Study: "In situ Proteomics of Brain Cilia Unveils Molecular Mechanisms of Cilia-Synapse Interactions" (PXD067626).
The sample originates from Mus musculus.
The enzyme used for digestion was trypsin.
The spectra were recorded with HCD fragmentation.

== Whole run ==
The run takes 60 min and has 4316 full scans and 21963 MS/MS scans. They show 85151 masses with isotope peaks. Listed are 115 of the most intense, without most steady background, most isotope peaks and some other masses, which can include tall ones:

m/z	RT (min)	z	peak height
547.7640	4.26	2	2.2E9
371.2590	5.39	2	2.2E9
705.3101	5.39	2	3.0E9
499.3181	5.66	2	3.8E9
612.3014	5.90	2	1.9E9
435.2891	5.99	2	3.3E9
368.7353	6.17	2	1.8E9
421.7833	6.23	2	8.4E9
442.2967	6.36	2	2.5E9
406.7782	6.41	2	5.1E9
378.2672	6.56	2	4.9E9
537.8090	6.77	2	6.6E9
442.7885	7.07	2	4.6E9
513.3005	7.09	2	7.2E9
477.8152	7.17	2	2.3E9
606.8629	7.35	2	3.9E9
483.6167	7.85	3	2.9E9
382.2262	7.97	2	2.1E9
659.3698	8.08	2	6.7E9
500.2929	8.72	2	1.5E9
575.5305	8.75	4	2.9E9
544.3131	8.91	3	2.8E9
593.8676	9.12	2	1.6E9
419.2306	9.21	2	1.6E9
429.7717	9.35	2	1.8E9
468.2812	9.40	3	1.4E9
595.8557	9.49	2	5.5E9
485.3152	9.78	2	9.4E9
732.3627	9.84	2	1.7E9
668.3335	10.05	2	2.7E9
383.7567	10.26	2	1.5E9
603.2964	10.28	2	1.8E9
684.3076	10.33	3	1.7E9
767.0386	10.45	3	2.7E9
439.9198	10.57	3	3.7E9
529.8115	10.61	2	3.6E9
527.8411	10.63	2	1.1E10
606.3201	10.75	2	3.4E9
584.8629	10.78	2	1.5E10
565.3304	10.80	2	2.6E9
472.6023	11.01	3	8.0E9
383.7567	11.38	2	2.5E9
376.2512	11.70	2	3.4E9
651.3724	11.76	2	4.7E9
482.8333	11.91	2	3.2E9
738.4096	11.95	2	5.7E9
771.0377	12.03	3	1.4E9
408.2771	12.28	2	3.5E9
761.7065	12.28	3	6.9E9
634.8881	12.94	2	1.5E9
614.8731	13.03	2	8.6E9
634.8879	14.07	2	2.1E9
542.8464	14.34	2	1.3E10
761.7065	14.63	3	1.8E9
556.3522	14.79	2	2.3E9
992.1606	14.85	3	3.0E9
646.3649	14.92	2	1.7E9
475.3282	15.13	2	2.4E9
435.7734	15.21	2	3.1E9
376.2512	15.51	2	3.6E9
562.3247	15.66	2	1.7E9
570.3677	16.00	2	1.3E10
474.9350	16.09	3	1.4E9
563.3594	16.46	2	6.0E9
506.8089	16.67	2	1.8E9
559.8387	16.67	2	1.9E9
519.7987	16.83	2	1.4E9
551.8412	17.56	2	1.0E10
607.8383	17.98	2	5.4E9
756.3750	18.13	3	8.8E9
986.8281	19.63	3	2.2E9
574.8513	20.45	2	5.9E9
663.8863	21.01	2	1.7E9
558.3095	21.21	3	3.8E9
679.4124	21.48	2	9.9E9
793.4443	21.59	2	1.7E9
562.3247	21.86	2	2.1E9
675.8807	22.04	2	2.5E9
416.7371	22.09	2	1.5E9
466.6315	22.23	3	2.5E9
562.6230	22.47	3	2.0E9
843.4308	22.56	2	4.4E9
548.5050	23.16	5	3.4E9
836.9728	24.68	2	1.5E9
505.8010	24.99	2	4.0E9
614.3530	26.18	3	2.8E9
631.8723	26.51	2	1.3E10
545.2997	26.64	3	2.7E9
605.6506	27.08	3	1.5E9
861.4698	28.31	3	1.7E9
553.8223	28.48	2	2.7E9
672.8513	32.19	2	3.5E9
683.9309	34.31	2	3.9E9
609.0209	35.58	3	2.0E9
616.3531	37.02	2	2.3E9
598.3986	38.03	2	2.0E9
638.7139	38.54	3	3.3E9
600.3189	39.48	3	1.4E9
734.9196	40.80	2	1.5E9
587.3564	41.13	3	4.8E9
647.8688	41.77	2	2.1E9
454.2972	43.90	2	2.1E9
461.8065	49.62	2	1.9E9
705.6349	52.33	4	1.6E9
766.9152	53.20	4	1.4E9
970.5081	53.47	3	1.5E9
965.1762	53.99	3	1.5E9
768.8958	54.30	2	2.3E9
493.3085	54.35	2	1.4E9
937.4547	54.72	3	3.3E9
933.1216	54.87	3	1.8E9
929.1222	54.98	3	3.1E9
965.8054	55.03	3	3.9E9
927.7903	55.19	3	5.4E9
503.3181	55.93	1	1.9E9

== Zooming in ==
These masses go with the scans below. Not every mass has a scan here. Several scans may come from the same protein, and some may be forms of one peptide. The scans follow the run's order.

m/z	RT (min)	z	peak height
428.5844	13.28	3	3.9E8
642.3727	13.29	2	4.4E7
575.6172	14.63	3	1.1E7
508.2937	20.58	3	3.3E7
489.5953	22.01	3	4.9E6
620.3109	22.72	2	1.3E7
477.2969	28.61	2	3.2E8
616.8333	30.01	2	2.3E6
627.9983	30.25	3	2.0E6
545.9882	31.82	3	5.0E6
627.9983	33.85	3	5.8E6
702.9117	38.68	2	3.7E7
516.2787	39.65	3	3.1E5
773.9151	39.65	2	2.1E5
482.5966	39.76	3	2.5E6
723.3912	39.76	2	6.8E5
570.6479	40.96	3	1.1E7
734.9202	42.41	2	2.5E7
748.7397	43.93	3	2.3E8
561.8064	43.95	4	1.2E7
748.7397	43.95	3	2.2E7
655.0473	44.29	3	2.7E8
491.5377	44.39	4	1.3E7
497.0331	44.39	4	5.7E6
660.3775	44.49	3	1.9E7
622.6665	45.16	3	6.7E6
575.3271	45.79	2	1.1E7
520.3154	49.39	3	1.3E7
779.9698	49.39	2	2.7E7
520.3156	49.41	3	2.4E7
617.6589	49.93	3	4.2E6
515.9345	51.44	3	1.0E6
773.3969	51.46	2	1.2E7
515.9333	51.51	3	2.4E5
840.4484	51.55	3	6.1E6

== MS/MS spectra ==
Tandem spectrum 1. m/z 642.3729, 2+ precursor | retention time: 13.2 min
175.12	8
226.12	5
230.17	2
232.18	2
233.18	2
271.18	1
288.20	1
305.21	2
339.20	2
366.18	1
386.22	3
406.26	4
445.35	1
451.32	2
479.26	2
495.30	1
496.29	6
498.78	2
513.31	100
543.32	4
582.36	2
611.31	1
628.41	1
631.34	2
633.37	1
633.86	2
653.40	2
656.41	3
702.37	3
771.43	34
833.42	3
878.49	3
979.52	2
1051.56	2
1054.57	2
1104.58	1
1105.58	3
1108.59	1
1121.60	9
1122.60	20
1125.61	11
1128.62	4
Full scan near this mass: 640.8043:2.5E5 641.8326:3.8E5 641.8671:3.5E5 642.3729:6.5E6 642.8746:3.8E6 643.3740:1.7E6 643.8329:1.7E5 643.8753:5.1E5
Explained peaks:
ion	m/z
y1	175.12
y2	288.20
y4	513.31
y7	878.49
b1	406.26
b2	543.32
b3	656.41
b4	771.43
b4^2	386.22
b6^2	498.78
y2-NH3	271.18
y4-H2O	495.30
y4-NH3	496.29
y5-NH3	611.31
b6-NH3	979.52
a3	628.41
p-H2O^2	633.37
p-NH3^2	633.86
int. PQ	226.12
int. PQL	339.20
int. HLD	366.18
cleaved tag	305.21
Shortlist:
1. [TMTpro]-THLDPQLR (99%)
Source protein: Pyruvate carboxylase, mitochondrial (Pc, Q05920)

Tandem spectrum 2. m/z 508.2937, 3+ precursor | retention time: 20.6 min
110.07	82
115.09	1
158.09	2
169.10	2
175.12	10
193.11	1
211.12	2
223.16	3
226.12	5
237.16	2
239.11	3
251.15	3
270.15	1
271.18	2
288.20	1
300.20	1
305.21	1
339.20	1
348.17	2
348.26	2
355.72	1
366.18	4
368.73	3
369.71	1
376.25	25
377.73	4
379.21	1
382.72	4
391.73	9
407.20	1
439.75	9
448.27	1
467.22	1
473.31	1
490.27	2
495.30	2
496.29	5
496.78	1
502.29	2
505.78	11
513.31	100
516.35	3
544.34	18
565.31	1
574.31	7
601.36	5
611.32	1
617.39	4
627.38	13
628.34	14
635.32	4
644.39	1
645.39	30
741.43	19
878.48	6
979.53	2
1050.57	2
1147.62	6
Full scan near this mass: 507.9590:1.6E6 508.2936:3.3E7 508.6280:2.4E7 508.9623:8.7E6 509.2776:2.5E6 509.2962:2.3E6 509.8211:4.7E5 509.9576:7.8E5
Relative to scan 1, the neutral mass is about 239.13 Da heavier. The peaks in common include scan 1's y1, y2, y4 and y7. Moved by the same mass, divided by the ion's charge: scan 1's b1 to 645.39 (b4 here), b4^2 to 505.78 (b7^2 here).
Explained peaks:
ion	m/z
y1	175.12
y2	288.20
y4	513.31
y5	628.34
y6	741.43
y7	878.48
y7^2	439.75
y8	979.53
y8^2	490.27
y9	1050.57
y10	1147.62
y10^2	574.31
b1	376.25
b2	473.31
b3	544.34
b4	645.39
b5^2	391.73
b6^2	448.27
b7^2	505.78
y1-NH3	158.09
y2-NH3	271.18
y4-H2O	495.30
y4-NH3	496.29
y5-NH3	611.32
y10-H2O^2	565.31
b4-H2O	627.38
b5-H2O^2	382.72
b7-H2O^2	496.78
a1	348.26
a3	516.35
a4	617.39
p-H2O^3	502.29
int. PA	169.10
int. TH-CO	211.12
int. HL-CO	223.16
int. PQ	226.12
int. TH	239.11
int. HL	251.15
int. PAT	270.15
int. PQL	339.20
int. HLD	366.18
int. PATH	407.20
int. THLD	467.22
int. PATHLD	635.32
immonium H	110.07
cleaved tag	305.21
Shortlist:
1. [TMTpro]-APATHLDPQLR (99%)
Source protein: Pyruvate carboxylase, mitochondrial (Pc, Q05920)

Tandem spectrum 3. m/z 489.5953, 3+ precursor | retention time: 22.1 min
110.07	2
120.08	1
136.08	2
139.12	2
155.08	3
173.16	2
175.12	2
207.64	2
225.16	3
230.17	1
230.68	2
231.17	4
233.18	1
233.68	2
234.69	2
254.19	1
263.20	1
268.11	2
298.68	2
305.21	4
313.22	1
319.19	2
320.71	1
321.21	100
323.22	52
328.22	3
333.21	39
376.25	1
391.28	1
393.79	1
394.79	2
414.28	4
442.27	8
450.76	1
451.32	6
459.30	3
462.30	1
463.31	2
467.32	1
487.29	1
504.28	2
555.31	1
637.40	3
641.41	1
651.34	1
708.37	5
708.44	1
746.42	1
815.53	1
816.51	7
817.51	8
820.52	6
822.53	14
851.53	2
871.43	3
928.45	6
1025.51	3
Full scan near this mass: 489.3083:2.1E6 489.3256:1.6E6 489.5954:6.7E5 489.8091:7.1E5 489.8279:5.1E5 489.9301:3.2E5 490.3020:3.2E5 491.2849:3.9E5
Explained peaks:
ion	m/z
y1	175.12
y4	504.28
y5	651.34
y6	708.37
y7	871.43
y8	928.45
y9	1025.51
b1	442.27
b3^2	298.68
a1	414.28
immonium H	110.07
immonium F	120.08
immonium Y	136.08
cleaved tag	305.21
Shortlist:
1. [TMTpro]-HPGYGFLSER (90%)
Source protein: Pyruvate carboxylase, mitochondrial (Pc, Q05920)

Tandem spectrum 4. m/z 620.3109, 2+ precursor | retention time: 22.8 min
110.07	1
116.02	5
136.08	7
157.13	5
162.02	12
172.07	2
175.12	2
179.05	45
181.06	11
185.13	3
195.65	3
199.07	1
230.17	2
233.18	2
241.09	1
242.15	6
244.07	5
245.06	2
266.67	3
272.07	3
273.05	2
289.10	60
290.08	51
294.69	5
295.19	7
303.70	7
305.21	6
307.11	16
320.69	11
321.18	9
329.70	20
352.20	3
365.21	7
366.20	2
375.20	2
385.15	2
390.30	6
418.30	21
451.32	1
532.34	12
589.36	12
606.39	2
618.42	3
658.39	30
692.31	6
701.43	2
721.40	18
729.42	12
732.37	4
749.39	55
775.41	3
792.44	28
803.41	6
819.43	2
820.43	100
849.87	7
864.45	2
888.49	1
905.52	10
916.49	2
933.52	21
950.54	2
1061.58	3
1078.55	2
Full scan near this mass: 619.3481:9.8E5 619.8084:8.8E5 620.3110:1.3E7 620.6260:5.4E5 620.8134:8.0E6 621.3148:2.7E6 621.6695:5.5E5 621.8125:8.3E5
Explained peaks:
ion	m/z
y1	179.05
y2	307.11
b1	418.30
b2	532.34
b3	589.36
b4	749.39
b5	820.43
b6	933.52
b7	1061.58
y2-H2O	289.10
y2-NH3	290.08
b4-NH3	732.37
b5-NH3	803.41
b6-NH3	916.49
a1	390.30
a4	721.40
a5	792.44
a6	905.52
int. AI-CO	157.13
int. NG	172.07
int. AI	185.13
int. IQ	242.15
cleaved tag	305.21
Shortlist:
1. [TMTpro]-INGC[Carbamidomethyl]AIQC[Carbamidomethyl] (99%)
Source protein: Pyruvate carboxylase, mitochondrial (Pc, Q05920)

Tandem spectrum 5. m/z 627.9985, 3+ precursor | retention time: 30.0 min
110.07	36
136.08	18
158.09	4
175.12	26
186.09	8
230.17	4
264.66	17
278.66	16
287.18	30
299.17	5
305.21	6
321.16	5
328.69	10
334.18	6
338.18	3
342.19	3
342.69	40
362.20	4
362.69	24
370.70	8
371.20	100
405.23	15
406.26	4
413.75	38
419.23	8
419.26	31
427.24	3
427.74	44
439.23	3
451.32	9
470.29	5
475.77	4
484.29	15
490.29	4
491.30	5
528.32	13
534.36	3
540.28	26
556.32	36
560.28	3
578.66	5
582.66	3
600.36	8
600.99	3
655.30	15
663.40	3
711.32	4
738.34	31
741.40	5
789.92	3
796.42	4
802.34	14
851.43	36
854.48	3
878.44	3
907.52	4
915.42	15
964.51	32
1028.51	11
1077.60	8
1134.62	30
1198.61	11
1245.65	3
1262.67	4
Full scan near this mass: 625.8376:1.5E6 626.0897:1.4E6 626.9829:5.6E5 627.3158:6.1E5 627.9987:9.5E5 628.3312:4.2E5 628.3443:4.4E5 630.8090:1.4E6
Explained peaks:
ion	m/z
y1	175.12
y6	802.34
y7	915.42
y8	1028.51
y10	1198.61
b1	419.26
b2	556.32
b2^2	278.66
b3^2	342.69
b4	741.40
b4^2	371.20
b5	854.48
b5^2	427.74
b6^2	484.29
y1-NH3	158.09
b3-NH3^2	334.18
b4-H2O^2	362.20
b4-NH3^2	362.69
b5-NH3^2	419.23
b6-NH3^2	475.77
a2	528.32
int. QG	186.09
int. QGL	299.17
immonium H	110.07
cleaved tag	305.21
Shortlist:
1. [TMTpro]-NHQGLLLM[Dioxidation]DTTFR (85%)
2. anything else (15%)
Source protein: Pyruvate carboxylase, mitochondrial (Pc, Q05920)

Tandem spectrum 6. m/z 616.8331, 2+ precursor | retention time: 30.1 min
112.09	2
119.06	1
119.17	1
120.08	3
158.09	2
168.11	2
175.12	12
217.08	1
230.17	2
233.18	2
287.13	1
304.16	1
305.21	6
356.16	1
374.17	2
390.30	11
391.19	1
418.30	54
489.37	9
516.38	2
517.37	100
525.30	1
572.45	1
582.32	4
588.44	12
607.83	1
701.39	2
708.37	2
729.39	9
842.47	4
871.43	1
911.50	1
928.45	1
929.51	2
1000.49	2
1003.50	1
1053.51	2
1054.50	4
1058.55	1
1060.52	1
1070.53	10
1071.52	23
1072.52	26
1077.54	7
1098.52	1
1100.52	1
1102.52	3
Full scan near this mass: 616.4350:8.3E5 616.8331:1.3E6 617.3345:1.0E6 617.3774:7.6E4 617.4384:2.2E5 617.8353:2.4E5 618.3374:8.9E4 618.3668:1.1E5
Against scan 3, this peptide measures about 234.11 Da lighter. The peaks in common include that scan's y1, y6 and y7.
Explained peaks:
ion	m/z
y1	175.12
y2	304.16
y3	391.19
y6	708.37
y7	871.43
b2	525.30
b3	582.32
b4	729.39
b5	842.47
b6	929.51
b7	1058.55
y1-NH3	158.09
y2-NH3	287.13
y3-NH3	374.17
b6-H2O	911.50
a4	701.39
p-H2O^2	607.83
immonium R-NH3	112.09
immonium F	120.08
cleaved tag	305.21
Shortlist:
1. [TMTpro]-GYGFLSER (90%)
Source protein: Pyruvate carboxylase, mitochondrial (Pc, Q05920)

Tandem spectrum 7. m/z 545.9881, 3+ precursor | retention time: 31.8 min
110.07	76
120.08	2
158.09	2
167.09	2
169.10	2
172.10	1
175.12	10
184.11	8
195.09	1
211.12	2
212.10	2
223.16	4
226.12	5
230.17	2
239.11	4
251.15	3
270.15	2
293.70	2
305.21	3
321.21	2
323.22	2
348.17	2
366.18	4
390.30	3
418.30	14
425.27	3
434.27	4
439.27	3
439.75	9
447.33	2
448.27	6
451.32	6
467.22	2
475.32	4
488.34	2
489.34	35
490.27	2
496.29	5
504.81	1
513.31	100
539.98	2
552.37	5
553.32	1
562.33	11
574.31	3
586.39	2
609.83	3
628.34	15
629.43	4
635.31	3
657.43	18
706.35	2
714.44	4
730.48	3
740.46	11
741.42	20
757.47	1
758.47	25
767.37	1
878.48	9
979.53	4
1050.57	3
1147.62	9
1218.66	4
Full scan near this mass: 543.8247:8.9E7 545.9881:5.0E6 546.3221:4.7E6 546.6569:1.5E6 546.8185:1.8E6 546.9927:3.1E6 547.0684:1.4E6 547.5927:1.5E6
Against scan 2, the neutral mass is about 113.08 Da heavier. Recurring here: that scan's y6, y7, y7^2, y8, y8^2, y9, y10 and y10^2. Shifted by that mass, divided by the ion's charge: scan 2's b1 to 489.34 (b2 here), b2 to 586.39 (b3 here), b3 to 657.43 (b4 here), b4 to 758.47 (b5 here), b5^2 to 448.27 (b6^2 here).
Explained peaks:
ion	m/z
y1	175.12
y4	513.31
y5	628.34
y6	741.42
y7	878.48
y7^2	439.75
y8	979.53
y8^2	490.27
y9	1050.57
y10	1147.62
y10^2	574.31
y11	1218.66
y11^2	609.83
b1	418.30
b2	489.34
b3	586.39
b4	657.43
b5	758.47
b6^2	448.27
b7^2	504.81
b8^2	562.33
y1-NH3	158.09
y4-NH3	496.29
b5-H2O	740.46
b6-H2O^2	439.27
b8-H2O^2	553.32
a1	390.30
a4	629.43
a5	730.48
p-H2O^3	539.98
int. AP	169.10
int. TH-CO	211.12
int. HL-CO	223.16
int. PQ	226.12
int. TH	239.11
int. HL	251.15
int. PAT	270.15
int. HLD	366.18
int. THLD	467.22
int. PATHLD	635.31
immonium H	110.07
cleaved tag	305.21
Shortlist:
1. [TMTpro]-IAPATHLDPQLR (99%)
Source protein: Pyruvate carboxylase, mitochondrial (Pc, Q05920)

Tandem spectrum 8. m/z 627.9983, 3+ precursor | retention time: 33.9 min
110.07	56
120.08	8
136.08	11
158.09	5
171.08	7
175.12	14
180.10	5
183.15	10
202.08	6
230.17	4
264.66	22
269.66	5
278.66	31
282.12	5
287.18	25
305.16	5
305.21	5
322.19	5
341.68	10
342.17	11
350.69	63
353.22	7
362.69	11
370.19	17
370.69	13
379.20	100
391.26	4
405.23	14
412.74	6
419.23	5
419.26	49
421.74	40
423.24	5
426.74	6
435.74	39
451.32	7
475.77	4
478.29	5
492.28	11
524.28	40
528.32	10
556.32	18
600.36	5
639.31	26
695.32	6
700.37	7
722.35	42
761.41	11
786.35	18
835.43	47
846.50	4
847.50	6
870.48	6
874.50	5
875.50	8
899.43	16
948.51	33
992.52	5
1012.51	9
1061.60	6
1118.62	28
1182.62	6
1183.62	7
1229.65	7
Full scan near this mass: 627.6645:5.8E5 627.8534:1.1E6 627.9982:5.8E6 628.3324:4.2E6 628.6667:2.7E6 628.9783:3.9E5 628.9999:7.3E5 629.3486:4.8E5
Explained peaks: no ion series assigned
Shortlist: no reliable match

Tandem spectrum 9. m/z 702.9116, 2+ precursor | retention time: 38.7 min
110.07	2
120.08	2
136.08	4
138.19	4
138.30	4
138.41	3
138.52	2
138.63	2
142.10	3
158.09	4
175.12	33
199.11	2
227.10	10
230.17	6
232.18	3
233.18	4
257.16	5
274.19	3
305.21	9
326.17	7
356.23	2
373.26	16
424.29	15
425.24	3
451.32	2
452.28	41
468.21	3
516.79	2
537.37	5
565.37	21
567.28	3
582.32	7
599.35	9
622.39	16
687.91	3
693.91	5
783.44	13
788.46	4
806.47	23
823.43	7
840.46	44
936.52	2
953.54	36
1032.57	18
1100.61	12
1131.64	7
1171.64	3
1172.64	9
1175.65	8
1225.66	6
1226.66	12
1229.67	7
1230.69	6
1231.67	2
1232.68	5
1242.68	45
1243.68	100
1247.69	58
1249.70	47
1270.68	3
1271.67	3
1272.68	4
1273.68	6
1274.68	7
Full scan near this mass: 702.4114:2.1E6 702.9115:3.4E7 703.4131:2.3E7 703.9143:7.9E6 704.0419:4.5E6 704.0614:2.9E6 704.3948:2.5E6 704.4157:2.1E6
Explained peaks:
ion	m/z
y1	175.12
y2	274.19
y3	373.26
y5	599.35
y7	783.44
y8	840.46
y9	953.54
b1	452.28
b2	565.37
b3	622.39
b5	806.47
b7	1032.57
b8	1131.64
y1-NH3	158.09
y2-NH3	257.16
y3-NH3	356.23
y5-NH3	582.32
y8-NH3	823.43
y9-NH3	936.52
b5-H2O	788.46
a1	424.29
a2	537.37
p-H2O^2	693.91
int. PE-CO	199.11
int. PE	227.10
int. PEV	326.17
int. PEVV	425.24
immonium F	120.08
cleaved tag	305.21
Shortlist:
1. [TMTpro]-FIGPSPEVVR (99%)
Source protein: Pyruvate carboxylase, mitochondrial (Pc, Q05920)

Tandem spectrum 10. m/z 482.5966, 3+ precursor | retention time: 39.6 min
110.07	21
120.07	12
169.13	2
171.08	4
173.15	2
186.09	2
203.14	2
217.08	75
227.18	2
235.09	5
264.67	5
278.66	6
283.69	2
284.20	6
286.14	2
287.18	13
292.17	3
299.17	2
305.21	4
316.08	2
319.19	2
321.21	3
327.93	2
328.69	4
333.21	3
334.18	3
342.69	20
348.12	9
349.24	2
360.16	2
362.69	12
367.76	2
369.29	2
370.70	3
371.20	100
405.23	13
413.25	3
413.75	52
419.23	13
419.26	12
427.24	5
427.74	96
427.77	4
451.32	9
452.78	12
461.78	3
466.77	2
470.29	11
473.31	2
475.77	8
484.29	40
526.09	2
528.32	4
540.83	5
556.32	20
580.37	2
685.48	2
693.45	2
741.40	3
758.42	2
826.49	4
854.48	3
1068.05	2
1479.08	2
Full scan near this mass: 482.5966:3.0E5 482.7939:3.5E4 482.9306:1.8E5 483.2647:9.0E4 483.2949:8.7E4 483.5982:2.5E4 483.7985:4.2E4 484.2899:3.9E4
Relative to scan 5, this peptide measures about 436.21 Da lighter. Recurring here: scan 5's b2, b2^2, b3^2, b4, b4^2, b5, b5^2 and b6^2.
Explained peaks:
ion	m/z
y1	120.07
y2	235.09
b1	419.26
b2	556.32
b2^2	278.66
b3^2	342.69
b4	741.40
b4^2	371.20
b5	854.48
b5^2	427.74
b6^2	484.29
b7^2	540.83
y2-H2O	217.08
y3-H2O	348.12
b3-NH3^2	334.18
b4-NH3^2	362.69
b5-NH3^2	419.23
b6-NH3^2	475.77
a2	528.32
a5	826.49
int. QG	186.09
int. LL	227.18
int. GLL	284.20
int. QGL	299.17
int. LMD	360.16
immonium H	110.07
cleaved tag	305.21
Shortlist:
1. [TMTpro]-NHQGLLLMDT (99%)
Source protein: Pyruvate carboxylase, mitochondrial (Pc, Q05920)

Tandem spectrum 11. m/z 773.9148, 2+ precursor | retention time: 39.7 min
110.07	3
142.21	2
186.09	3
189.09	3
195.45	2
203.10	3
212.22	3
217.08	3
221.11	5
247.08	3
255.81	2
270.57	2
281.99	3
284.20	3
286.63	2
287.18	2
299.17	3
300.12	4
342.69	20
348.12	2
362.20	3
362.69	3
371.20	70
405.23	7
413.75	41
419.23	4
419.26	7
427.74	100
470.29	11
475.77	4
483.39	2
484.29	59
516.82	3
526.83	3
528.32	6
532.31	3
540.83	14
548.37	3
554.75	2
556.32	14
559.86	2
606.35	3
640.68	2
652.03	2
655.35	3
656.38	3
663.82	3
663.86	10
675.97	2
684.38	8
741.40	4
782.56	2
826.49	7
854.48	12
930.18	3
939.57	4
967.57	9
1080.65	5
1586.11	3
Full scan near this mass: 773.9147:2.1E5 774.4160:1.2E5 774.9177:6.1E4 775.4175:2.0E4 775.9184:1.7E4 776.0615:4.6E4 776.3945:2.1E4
Against scan 10, the neutral mass is about 101.05 Da heavier. The peaks in common include scan 10's b1, b2, b4, b5, b5^2, b6^2 and b7^2. Shifted by that mass: that scan's y1 to 221.11 (y2 here).
Explained peaks:
ion	m/z
y2	221.11
b1	419.26
b2	556.32
b3	684.38
b4	741.40
b5	854.48
b5^2	427.74
b6	967.57
b6^2	484.29
b7	1080.65
b7^2	540.83
b8^2	606.35
b9^2	663.86
y2-H2O	203.10
b5-NH3^2	419.23
b6-NH3^2	475.77
b7-NH3^2	532.31
b9-NH3^2	655.35
a2	528.32
a3	656.38
a5	826.49
a6	939.57
int. QG	186.09
int. DT-CO	189.09
int. DT	217.08
int. MD	247.08
int. GLL	284.20
int. QGL	299.17
int. MDT	348.12
immonium H	110.07
Shortlist:
1. [TMTpro]-NHQGLLLMDTT (99%)
Source protein: Pyruvate carboxylase, mitochondrial (Pc, Q05920)

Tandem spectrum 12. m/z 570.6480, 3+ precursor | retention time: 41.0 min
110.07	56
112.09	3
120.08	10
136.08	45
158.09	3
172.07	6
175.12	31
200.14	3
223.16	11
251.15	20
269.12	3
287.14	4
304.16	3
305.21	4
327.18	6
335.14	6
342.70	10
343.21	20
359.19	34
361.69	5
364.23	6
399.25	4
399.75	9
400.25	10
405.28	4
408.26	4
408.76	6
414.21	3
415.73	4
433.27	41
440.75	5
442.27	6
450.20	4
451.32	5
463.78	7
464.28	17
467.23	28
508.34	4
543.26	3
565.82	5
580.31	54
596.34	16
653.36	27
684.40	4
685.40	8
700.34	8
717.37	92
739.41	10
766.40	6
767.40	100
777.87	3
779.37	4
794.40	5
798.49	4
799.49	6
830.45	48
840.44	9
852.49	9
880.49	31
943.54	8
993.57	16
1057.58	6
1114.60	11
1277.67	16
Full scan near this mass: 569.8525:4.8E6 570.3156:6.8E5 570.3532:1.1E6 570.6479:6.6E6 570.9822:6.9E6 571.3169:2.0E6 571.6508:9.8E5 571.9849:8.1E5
Explained peaks:
ion	m/z
y1	175.12
y2	304.16
y3	467.23
y4	580.31
y5	717.37
y5^2	359.19
y6	830.45
y6^2	415.73
y7	943.54
y8	1057.58
y9	1114.60
y10	1277.67
b1	433.27
b2	596.34
b3	653.36
b4	767.40
b5	880.49
b6	993.57
b7^2	565.82
y1-NH3	158.09
y2-NH3	287.14
y3-NH3	450.20
y5-NH3	700.34
a1	405.28
a4	739.41
a5	852.49
int. GN	172.07
int. LH-CO	223.16
int. LH	251.15
int. YGN	335.14
int. ILH	364.23
int. HLY	414.21
int. HLYE	543.26
immonium H	110.07
immonium R-NH3	112.09
immonium Y	136.08
cleaved tag	305.21
Shortlist:
1. [TMTpro]-QYGNILHLYER (99%)
Source protein: Pyruvate carboxylase, mitochondrial (Pc, Q05920)

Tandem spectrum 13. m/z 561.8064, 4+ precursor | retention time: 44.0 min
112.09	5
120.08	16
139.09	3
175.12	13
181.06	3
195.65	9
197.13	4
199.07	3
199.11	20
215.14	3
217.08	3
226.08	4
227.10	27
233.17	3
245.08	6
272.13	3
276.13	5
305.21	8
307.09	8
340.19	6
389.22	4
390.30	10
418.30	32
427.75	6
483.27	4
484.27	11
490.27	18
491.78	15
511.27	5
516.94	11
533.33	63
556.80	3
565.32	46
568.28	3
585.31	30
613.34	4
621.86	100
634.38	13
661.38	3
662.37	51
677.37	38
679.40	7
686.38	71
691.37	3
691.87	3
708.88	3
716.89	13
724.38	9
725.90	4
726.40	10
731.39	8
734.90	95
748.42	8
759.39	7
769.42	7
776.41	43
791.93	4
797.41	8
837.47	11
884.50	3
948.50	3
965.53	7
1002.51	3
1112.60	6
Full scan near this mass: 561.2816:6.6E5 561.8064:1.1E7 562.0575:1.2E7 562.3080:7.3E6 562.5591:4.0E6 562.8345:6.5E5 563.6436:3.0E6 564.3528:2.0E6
Explained peaks:
ion	m/z
y1	175.12
y5	585.31
y7^2	427.75
y8^2	491.78
y9^2	565.32
y10^2	621.86
y11^2	686.38
y12^2	734.90
y12^3	490.27
y13^2	791.93
b1	418.30
b2	533.33
b3	662.37
b4	776.41
b6	1002.51
y2-NH3	272.13
y5-NH3	568.28
y6-NH3	724.38
y7-NH3	837.47
y8-NH3	965.53
y8-NH3^2	483.27
y9-NH3	1112.60
y9-NH3^2	556.80
y10-NH3^2	613.34
y11-H2O^2	677.37
y12-H2O^2	725.90
y12-NH3^2	726.40
b4-NH3	759.39
a1	390.30
a3	634.38
a4	748.42
int. PE-CO	199.11
int. DE-CO	217.08
int. PE	227.10
int. DE	245.08
int. FQ	276.13
int. PEL	340.19
int. LFQ	389.22
immonium R-NH3	112.09
immonium F	120.08
cleaved tag	305.21
Shortlist:
1. [TMTpro]-IDENPELFQLRPAQNR (99%)
Source protein: Pyruvate carboxylase, mitochondrial (Pc, Q05920)

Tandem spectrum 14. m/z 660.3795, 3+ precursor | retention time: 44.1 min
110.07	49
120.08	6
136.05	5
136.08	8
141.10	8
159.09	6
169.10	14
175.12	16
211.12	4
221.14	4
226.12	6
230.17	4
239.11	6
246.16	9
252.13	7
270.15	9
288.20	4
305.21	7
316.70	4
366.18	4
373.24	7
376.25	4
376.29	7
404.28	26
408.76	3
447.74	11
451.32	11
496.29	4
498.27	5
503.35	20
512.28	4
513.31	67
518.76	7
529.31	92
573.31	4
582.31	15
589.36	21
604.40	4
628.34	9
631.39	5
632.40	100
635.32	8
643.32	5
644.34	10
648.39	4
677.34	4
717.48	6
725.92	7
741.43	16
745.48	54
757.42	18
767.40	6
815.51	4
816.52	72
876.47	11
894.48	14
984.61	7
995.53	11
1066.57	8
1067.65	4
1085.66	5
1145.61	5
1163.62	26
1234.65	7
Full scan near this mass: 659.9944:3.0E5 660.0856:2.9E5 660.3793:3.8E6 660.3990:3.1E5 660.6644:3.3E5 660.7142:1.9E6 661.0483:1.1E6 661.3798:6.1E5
Explained peaks:
ion	m/z
y1	175.12
y2	288.20
y4	529.31
y5	644.34
y6	757.42
y7	894.48
y7^2	447.74
y8	995.53
y8^2	498.27
y9	1066.57
y10	1163.62
y10^2	582.31
y11	1234.65
b1	404.28
b2	503.35
b3	632.40
b4	745.48
b5	816.52
b7	984.61
b8	1085.66
b11^2	725.92
y4-NH3	512.28
y7-H2O	876.47
y10-H2O	1145.61
y10-H2O^2	573.31
a1	376.29
a3	604.40
a4	717.48
int. AP-CO	141.10
int. AP	169.10
int. TH-CO	211.12
int. TH	239.11
int. PAT-H2O	252.13
int. PAT	270.15
int. HLD	366.18
int. PATHLD	635.32
immonium H	110.07
cleaved tag	305.21
Shortlist:
1. [TMTpro]-VVEIAPATHLDP[Oxidation]QLR (70%)
2. anything else (30%)
Source protein: Pyruvate carboxylase, mitochondrial (Pc, Q05920), if the peptide is right

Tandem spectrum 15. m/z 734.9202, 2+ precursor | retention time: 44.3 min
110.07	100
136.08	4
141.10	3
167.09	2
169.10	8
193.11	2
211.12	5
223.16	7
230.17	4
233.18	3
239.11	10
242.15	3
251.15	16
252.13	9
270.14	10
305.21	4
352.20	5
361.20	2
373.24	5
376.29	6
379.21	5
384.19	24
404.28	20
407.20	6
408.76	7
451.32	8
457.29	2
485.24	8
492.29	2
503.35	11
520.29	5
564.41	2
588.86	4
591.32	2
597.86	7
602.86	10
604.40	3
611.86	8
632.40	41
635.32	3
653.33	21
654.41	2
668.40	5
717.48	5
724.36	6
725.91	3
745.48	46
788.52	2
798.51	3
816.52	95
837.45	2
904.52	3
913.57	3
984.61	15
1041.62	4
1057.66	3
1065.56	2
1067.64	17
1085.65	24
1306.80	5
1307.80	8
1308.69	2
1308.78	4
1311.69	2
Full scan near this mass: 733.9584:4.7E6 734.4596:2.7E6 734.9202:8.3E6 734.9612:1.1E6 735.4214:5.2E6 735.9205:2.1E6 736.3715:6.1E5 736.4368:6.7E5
Explained peaks:
ion	m/z
y3	384.19
y4	485.24
y6	653.33
y7	724.36
y8	837.45
y10	1065.56
b1	404.28
b2	503.35
b3	632.40
b4	745.48
b5	816.52
b6	913.57
b7	984.61
b8	1085.65
b9^2	611.86
b10^2	668.40
y6-H2O	635.32
b5-H2O	798.51
b8-H2O	1067.64
b9-H2O^2	602.86
a1	376.29
a3	604.40
a4	717.48
a5	788.52
a8	1057.66
p-H2O^2	725.91
int. AP-CO	141.10
int. AP	169.10
int. TH-CO	211.12
int. HL-CO	223.16
int. TH	239.11
int. HL	251.15
int. PAT-H2O	252.13
int. PAT	270.14
int. THL	352.20
int. PATH	407.20
int. PATHL	520.29
immonium H	110.07
cleaved tag	305.21
Shortlist:
1. [TMTpro]-VVEIAPATHLD (99%)
Source protein: Pyruvate carboxylase, mitochondrial (Pc, Q05920)

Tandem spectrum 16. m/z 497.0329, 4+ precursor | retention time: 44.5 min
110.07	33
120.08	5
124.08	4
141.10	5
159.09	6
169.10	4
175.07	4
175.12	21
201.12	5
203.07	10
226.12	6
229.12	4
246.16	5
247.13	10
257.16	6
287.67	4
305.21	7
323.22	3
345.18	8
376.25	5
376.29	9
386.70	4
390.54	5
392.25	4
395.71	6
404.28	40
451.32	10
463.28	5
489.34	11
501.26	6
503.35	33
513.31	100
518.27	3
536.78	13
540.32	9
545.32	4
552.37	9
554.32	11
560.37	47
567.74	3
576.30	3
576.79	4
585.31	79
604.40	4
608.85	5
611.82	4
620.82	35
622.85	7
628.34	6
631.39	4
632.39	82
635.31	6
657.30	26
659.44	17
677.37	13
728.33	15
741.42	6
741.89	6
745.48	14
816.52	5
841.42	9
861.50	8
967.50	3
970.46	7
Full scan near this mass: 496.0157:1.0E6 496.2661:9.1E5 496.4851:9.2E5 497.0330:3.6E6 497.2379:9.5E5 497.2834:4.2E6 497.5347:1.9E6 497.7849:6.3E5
Explained peaks: no ion series assigned
Shortlist: no peptide assigned

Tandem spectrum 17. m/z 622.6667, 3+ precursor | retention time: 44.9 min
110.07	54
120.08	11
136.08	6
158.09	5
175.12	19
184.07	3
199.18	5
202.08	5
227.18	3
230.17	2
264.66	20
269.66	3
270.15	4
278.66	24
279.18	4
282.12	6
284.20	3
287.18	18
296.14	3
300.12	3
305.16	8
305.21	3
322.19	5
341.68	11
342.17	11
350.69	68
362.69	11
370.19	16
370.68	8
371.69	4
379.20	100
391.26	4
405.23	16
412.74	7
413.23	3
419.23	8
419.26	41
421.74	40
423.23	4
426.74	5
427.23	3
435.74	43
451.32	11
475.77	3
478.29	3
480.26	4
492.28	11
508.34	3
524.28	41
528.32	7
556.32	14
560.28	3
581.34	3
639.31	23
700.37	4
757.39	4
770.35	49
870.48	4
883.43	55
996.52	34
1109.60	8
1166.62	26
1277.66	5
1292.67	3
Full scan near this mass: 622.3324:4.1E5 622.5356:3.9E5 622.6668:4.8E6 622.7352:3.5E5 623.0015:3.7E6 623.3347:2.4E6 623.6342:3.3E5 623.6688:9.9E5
Explained peaks: no ion series assigned
Shortlist: not identified

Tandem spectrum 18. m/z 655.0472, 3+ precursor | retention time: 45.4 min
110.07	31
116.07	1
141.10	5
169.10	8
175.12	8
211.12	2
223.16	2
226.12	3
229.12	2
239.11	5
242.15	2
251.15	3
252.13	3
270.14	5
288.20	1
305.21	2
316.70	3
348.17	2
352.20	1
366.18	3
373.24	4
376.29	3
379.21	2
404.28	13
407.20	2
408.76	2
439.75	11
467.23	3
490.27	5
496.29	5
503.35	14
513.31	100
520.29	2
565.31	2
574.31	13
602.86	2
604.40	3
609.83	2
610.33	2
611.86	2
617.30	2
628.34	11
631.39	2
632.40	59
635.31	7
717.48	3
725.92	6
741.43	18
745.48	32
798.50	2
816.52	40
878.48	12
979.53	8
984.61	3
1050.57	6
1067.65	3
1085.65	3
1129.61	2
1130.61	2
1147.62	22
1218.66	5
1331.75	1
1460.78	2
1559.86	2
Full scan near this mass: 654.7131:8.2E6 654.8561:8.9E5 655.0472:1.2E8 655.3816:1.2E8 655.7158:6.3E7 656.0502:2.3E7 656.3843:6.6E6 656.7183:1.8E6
Compared with scan 7, this peptide measures about 327.18 Da heavier. Recurring here: that scan's y7^2, y8, y8^2, y9, y10, y10^2, y11 and y11^2. Moved by the same mass, divided by the ion's charge: scan 7's b1 to 745.48 (b4 here), b2 to 816.52 (b5 here), b4 to 984.61 (b7 here), b5 to 1085.65 (b8 here), b6^2 to 611.86 (b9^2 here).
Explained peaks:
ion	m/z
y1	175.12
y2	288.20
y4	513.31
y5	628.34
y6	741.43
y7	878.48
y7^2	439.75
y8	979.53
y8^2	490.27
y9	1050.57
y10	1147.62
y10^2	574.31
y11	1218.66
y11^2	609.83
y12	1331.75
y13	1460.78
y14	1559.86
b1	404.28
b2	503.35
b3	632.40
b4	745.48
b5	816.52
b7	984.61
b8	1085.65
b9^2	611.86
b11^2	725.92
y4-NH3	496.29
y5-H2O	610.33
y10-H2O	1129.61
y10-NH3	1130.61
y10-H2O^2	565.31
b5-H2O	798.50
b8-H2O	1067.65
b9-H2O^2	602.86
a1	376.29
a3	604.40
a4	717.48
int. AP-CO	141.10
int. AP	169.10
int. TH-CO	211.12
int. HL-CO	223.16
int. PQ	226.12
int. VE	229.12
int. TH	239.11
int. QL	242.15
int. HL	251.15
int. PAT-H2O	252.13
int. PAT	270.14
int. THL	352.20
int. HLD	366.18
int. PATH	407.20
int. THLD	467.23
int. PATHL	520.29
int. PATHLD	635.31
immonium H	110.07
cleaved tag	305.21
Shortlist:
1. [TMTpro]-VVEIAPATHLDPQLR (99%)
Source protein: Pyruvate carboxylase, mitochondrial (Pc, Q05920)

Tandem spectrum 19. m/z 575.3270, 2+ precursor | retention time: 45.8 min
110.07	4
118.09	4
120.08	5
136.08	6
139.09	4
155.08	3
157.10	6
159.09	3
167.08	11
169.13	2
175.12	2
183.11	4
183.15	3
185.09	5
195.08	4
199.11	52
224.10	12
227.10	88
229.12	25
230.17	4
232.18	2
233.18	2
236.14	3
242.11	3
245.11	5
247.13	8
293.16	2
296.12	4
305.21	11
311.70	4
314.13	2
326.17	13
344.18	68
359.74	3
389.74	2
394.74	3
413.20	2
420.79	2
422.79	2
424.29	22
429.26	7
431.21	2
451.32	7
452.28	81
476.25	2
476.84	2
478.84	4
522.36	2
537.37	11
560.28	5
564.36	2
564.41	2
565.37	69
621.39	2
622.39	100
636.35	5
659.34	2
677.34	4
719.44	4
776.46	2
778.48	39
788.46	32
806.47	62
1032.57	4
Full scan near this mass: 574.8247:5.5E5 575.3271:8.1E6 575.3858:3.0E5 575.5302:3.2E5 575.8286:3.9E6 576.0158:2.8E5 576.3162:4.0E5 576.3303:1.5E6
Relative to scan 9, this peptide measures about 255.17 Da lighter. Recurring here: that scan's b1, b2, b3, b5 and b7. Moved by the same mass: that scan's y3 to 118.09 (y1 here), y5 to 344.18 (y3 here).
Explained peaks:
ion	m/z
y1	118.09
y2	247.13
y3	344.18
y4	431.21
b1	452.28
b2	565.37
b3	622.39
b4	719.44
b5	806.47
b7	1032.57
y2-H2O	229.12
y3-H2O	326.17
y4-H2O	413.20
b5-H2O	788.46
a1	424.29
a2	537.37
a5	778.48
int. GP	155.08
int. PS-CO	157.10
int. PS-H2O	167.08
int. PS	185.09
int. PE-CO	199.11
int. GPS-H2O	224.10
int. PE	227.10
int. GPS	242.11
int. SPE-H2O	296.12
int. SPE	314.13
immonium F	120.08
cleaved tag	305.21
Shortlist:
1. [TMTpro]-FIGPSPEV (99%)
Source protein: Pyruvate carboxylase, mitochondrial (Pc, Q05920)

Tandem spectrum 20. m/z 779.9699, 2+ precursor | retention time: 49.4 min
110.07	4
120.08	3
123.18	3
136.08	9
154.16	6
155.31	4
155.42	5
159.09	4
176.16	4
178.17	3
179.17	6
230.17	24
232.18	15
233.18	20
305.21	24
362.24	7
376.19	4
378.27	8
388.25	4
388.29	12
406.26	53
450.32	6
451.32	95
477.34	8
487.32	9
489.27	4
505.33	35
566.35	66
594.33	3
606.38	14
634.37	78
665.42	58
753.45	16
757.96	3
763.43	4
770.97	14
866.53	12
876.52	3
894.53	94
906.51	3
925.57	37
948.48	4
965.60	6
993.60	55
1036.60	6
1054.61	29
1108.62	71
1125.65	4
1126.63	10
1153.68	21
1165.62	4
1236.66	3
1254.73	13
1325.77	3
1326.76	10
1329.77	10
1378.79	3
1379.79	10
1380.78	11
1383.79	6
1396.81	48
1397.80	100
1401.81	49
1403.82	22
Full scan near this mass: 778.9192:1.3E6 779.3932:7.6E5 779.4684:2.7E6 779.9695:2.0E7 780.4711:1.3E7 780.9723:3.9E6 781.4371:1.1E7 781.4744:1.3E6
Explained peaks:
ion	m/z
y1	451.32
y2	566.35
y3	665.42
y5	925.57
y6	1054.61
y7	1153.68
b1	406.26
b2	505.33
b3	634.37
b5	894.53
b6	993.60
b7	1108.62
y6-H2O	1036.60
b2-H2O	487.32
b4-H2O	763.43
b5-H2O	876.52
a1	378.27
a2	477.34
a3	606.38
a5	866.53
a6	965.60
p-H2O^2	770.97
int. VEF	376.19
int. VEFL	489.27
immonium F	120.08
cleaved tag	305.21
Shortlist:
1. [TMTpro]-TVEFLVDK[TMTpro] (99%)
Source protein: Pyruvate carboxylase, mitochondrial (Pc, Q05920)

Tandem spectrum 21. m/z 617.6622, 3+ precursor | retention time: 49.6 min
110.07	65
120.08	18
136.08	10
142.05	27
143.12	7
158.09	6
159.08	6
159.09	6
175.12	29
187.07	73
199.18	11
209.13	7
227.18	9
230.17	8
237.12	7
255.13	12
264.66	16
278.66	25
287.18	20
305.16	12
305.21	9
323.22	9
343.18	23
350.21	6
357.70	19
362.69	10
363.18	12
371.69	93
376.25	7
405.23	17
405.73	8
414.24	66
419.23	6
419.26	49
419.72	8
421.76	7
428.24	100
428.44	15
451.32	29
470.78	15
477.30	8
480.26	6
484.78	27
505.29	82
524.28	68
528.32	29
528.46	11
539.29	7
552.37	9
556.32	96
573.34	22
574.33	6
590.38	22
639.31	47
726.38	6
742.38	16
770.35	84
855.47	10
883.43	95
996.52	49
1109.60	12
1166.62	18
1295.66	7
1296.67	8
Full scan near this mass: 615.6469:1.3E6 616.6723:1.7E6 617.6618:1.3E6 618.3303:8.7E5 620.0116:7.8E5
Relative to scan 5, the neutral mass is about 31.01 Da lighter. Recurring here: that scan's b1, b2, b2^2 and y1.
Explained peaks:
ion	m/z
y1	175.12
y4	524.28
y5	639.31
y6	770.35
y7	883.43
y8	996.52
y9	1109.60
y10	1166.62
y11	1295.66
b1	419.26
b2	556.32
b2^2	278.66
b3^2	343.18
b4	742.38
b4^2	371.69
b5	855.47
b5^2	428.24
b6^2	484.78
y1-NH3	158.09
y2-NH3	305.16
b2-NH3	539.29
b4-H2O^2	362.69
b4-NH3^2	363.18
b5-H2O^2	419.23
b5-NH3^2	419.72
a2	528.32
int. Q[Deamidated]G-CO	159.08
int. Q[Deamidated]G	187.07
int. LL-CO	199.18
int. LL	227.18
immonium H	110.07
immonium F	120.08
cleaved tag	305.21
y11 M+1	1296.67
Shortlist:
1. [TMTpro]-NHQ[Deamidated]GLLLMDTTFR (99%)
Source protein: Pyruvate carboxylase, mitochondrial (Pc, Q05920)

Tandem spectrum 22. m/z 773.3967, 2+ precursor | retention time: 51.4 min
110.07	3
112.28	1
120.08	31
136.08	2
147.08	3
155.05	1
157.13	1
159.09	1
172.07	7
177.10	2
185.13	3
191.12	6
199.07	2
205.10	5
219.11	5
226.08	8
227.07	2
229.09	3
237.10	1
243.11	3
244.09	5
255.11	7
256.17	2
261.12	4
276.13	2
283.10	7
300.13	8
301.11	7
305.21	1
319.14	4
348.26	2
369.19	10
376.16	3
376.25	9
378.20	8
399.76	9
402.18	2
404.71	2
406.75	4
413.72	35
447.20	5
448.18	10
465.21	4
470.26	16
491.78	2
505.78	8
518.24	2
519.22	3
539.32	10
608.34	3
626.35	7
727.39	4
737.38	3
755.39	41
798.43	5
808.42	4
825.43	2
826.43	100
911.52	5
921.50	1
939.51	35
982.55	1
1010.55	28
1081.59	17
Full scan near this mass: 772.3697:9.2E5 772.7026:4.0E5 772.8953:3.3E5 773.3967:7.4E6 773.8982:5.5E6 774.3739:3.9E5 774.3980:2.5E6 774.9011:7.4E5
Explained peaks:
ion	m/z
y2	147.08
y3	261.12
y5	465.21
b1	376.25
b2	539.32
b3	626.35
b4	755.39
b5	826.43
b6	939.51
b7	1010.55
b8	1081.59
y3-H2O	243.11
y3-NH3	244.09
y4-H2O	300.13
y4-NH3	301.11
y5-NH3	448.18
y6-NH3	519.22
b3-H2O	608.34
b4-H2O	737.38
b5-H2O	808.42
b6-H2O	921.50
a1	348.26
a4	727.39
a5	798.43
a6	911.52
a7	982.55
int. AL-CO	157.13
int. GN	172.07
int. FG-CO	177.10
int. AL	185.13
int. AF-CO	191.12
int. FG	205.10
int. AF	219.11
int. GNG	229.09
int. ALA	256.17
int. AFG	276.13
int. FGN	319.14
int. FGNG	376.16
immonium F	120.08
immonium Y	136.08
cleaved tag	305.21
Shortlist:
1. [TMTpro]-AYSEALAAFGNGA (99%)
Source protein: Pyruvate carboxylase, mitochondrial (Pc, Q05920)

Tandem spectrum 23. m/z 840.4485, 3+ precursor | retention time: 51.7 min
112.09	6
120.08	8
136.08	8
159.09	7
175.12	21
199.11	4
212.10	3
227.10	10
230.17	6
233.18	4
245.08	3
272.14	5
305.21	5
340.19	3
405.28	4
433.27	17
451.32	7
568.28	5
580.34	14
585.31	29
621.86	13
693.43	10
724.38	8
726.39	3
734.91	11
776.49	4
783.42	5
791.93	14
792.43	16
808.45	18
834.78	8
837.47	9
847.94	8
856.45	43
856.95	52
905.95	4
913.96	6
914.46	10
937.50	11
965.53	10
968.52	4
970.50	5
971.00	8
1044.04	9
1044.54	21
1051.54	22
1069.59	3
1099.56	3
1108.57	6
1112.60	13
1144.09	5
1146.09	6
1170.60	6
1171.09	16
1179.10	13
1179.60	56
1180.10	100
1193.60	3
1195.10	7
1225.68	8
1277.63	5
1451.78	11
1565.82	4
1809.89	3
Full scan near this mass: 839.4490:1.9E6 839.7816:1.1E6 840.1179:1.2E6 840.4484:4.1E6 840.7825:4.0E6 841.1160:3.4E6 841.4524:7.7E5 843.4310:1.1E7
Compared with scan 13, this peptide measures about 275.13 Da heavier. Shared peaks include scan 13's y1, y5, y10^2, y12^2 and y13^2. Moved by the same mass: that scan's b1 to 693.43 (b3 here), b2 to 808.45 (b4 here), b3 to 937.50 (b5 here), b4 to 1051.54 (b6 here), b6 to 1277.63 (b8 here).
Explained peaks:
ion	m/z
y1	175.12
y5	585.31
y10^2	621.86
y12^2	734.91
y13^2	791.93
y14^2	856.45
y15^2	913.96
y16^2	970.50
y17^2	1044.04
b1	433.27
b2	580.34
b3	693.43
b4	808.45
b5	937.50
b6	1051.54
b8	1277.63
y2-NH3	272.14
y5-NH3	568.28
y6-NH3	724.38
y7-NH3	837.47
y8-NH3	965.53
y9-NH3	1112.60
y10-NH3	1225.68
y12-NH3	1451.78
y12-NH3^2	726.39
y13-NH3	1565.82
y13-NH3^2	783.42
y14-NH3^2	847.94
y15-NH3	1809.89
a1	405.28
p-NH3^3	834.78
int. PE-CO	199.11
int. NP	212.10
int. PE	227.10
int. DE	245.08
int. PEL	340.19
immonium R-NH3	112.09
immonium F	120.08
cleaved tag	305.21
y13^2 M+1	792.43
y14^2 M+1	856.95
y15^2 M+1	914.46
y16^2 M+1	971.00
y17^2 M+1	1044.54
Shortlist:
1. [TMTpro]-QFIDENPELFQLRPAQNR (99%)
Source protein: Pyruvate carboxylase, mitochondrial (Pc, Q05920)

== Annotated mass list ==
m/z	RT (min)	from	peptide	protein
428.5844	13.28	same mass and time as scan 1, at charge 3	[TMTpro]-THLDPQLR	Pc
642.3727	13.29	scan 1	[TMTpro]-THLDPQLR	Pc
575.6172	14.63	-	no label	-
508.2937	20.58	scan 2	[TMTpro]-APATHLDPQLR	Pc
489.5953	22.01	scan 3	[TMTpro]-HPGYGFLSER	Pc
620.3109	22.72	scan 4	[TMTpro]-INGC[Carbamidomethyl]AIQC[Carbamidomethyl]	Pc
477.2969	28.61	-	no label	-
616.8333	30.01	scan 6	[TMTpro]-GYGFLSER	Pc
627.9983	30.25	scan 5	[TMTpro]-NHQGLLLM[Dioxidation]DTTFR	Pc
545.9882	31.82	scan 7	[TMTpro]-IAPATHLDPQLR	Pc
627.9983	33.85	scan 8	no label	-
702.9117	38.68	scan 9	[TMTpro]-FIGPSPEVVR	Pc
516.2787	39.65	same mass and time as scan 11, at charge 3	[TMTpro]-NHQGLLLMDTT	Pc
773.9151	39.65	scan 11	[TMTpro]-NHQGLLLMDTT	Pc
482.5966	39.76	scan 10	[TMTpro]-NHQGLLLMDT	Pc
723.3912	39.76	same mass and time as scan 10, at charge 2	[TMTpro]-NHQGLLLMDT	Pc
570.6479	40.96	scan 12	[TMTpro]-QYGNILHLYER	Pc
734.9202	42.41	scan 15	[TMTpro]-VVEIAPATHLD	Pc
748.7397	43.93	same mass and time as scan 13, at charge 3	[TMTpro]-IDENPELFQLRPAQNR	Pc
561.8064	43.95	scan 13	[TMTpro]-IDENPELFQLRPAQNR	Pc
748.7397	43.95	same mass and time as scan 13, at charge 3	[TMTpro]-IDENPELFQLRPAQNR	Pc
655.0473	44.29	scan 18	[TMTpro]-VVEIAPATHLDPQLR	Pc
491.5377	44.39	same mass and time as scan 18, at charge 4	[TMTpro]-VVEIAPATHLDPQLR	Pc
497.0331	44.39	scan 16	no label	-
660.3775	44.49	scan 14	[TMTpro]-VVEIAPATHLDP[Oxidation]QLR (uncertain)	Pc, if the peptide is right
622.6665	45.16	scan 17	no label	-
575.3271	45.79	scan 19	[TMTpro]-FIGPSPEV	Pc
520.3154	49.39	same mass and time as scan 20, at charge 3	[TMTpro]-TVEFLVDK[TMTpro]	Pc
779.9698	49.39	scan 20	[TMTpro]-TVEFLVDK[TMTpro]	Pc
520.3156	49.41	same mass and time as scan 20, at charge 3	[TMTpro]-TVEFLVDK[TMTpro]	Pc
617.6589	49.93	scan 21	[TMTpro]-NHQ[Deamidated]GLLLMDTTFR	Pc
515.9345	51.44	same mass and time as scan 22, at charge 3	[TMTpro]-AYSEALAAFGNGA	Pc
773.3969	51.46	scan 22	[TMTpro]-AYSEALAAFGNGA	Pc
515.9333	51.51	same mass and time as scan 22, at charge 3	[TMTpro]-AYSEALAAFGNGA	Pc
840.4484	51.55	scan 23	[TMTpro]-QFIDENPELFQLRPAQNR	Pc

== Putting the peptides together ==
- Scans 1, 2, 3, 4, 5, 6, 7, 9, 10, 11, 12, 13, 15, 18, 19, 20, 21, 22 and 23: 18 peptides of Pyruvate carboxylase, mitochondrial (Pc, Q05920). These scans cover residues 115-124, 138-147, 220-232, 253-263, 274-288, 309-316, 369-376, 479-496 and 559-571 of its 1178 residues. Scan 14 may belong here too.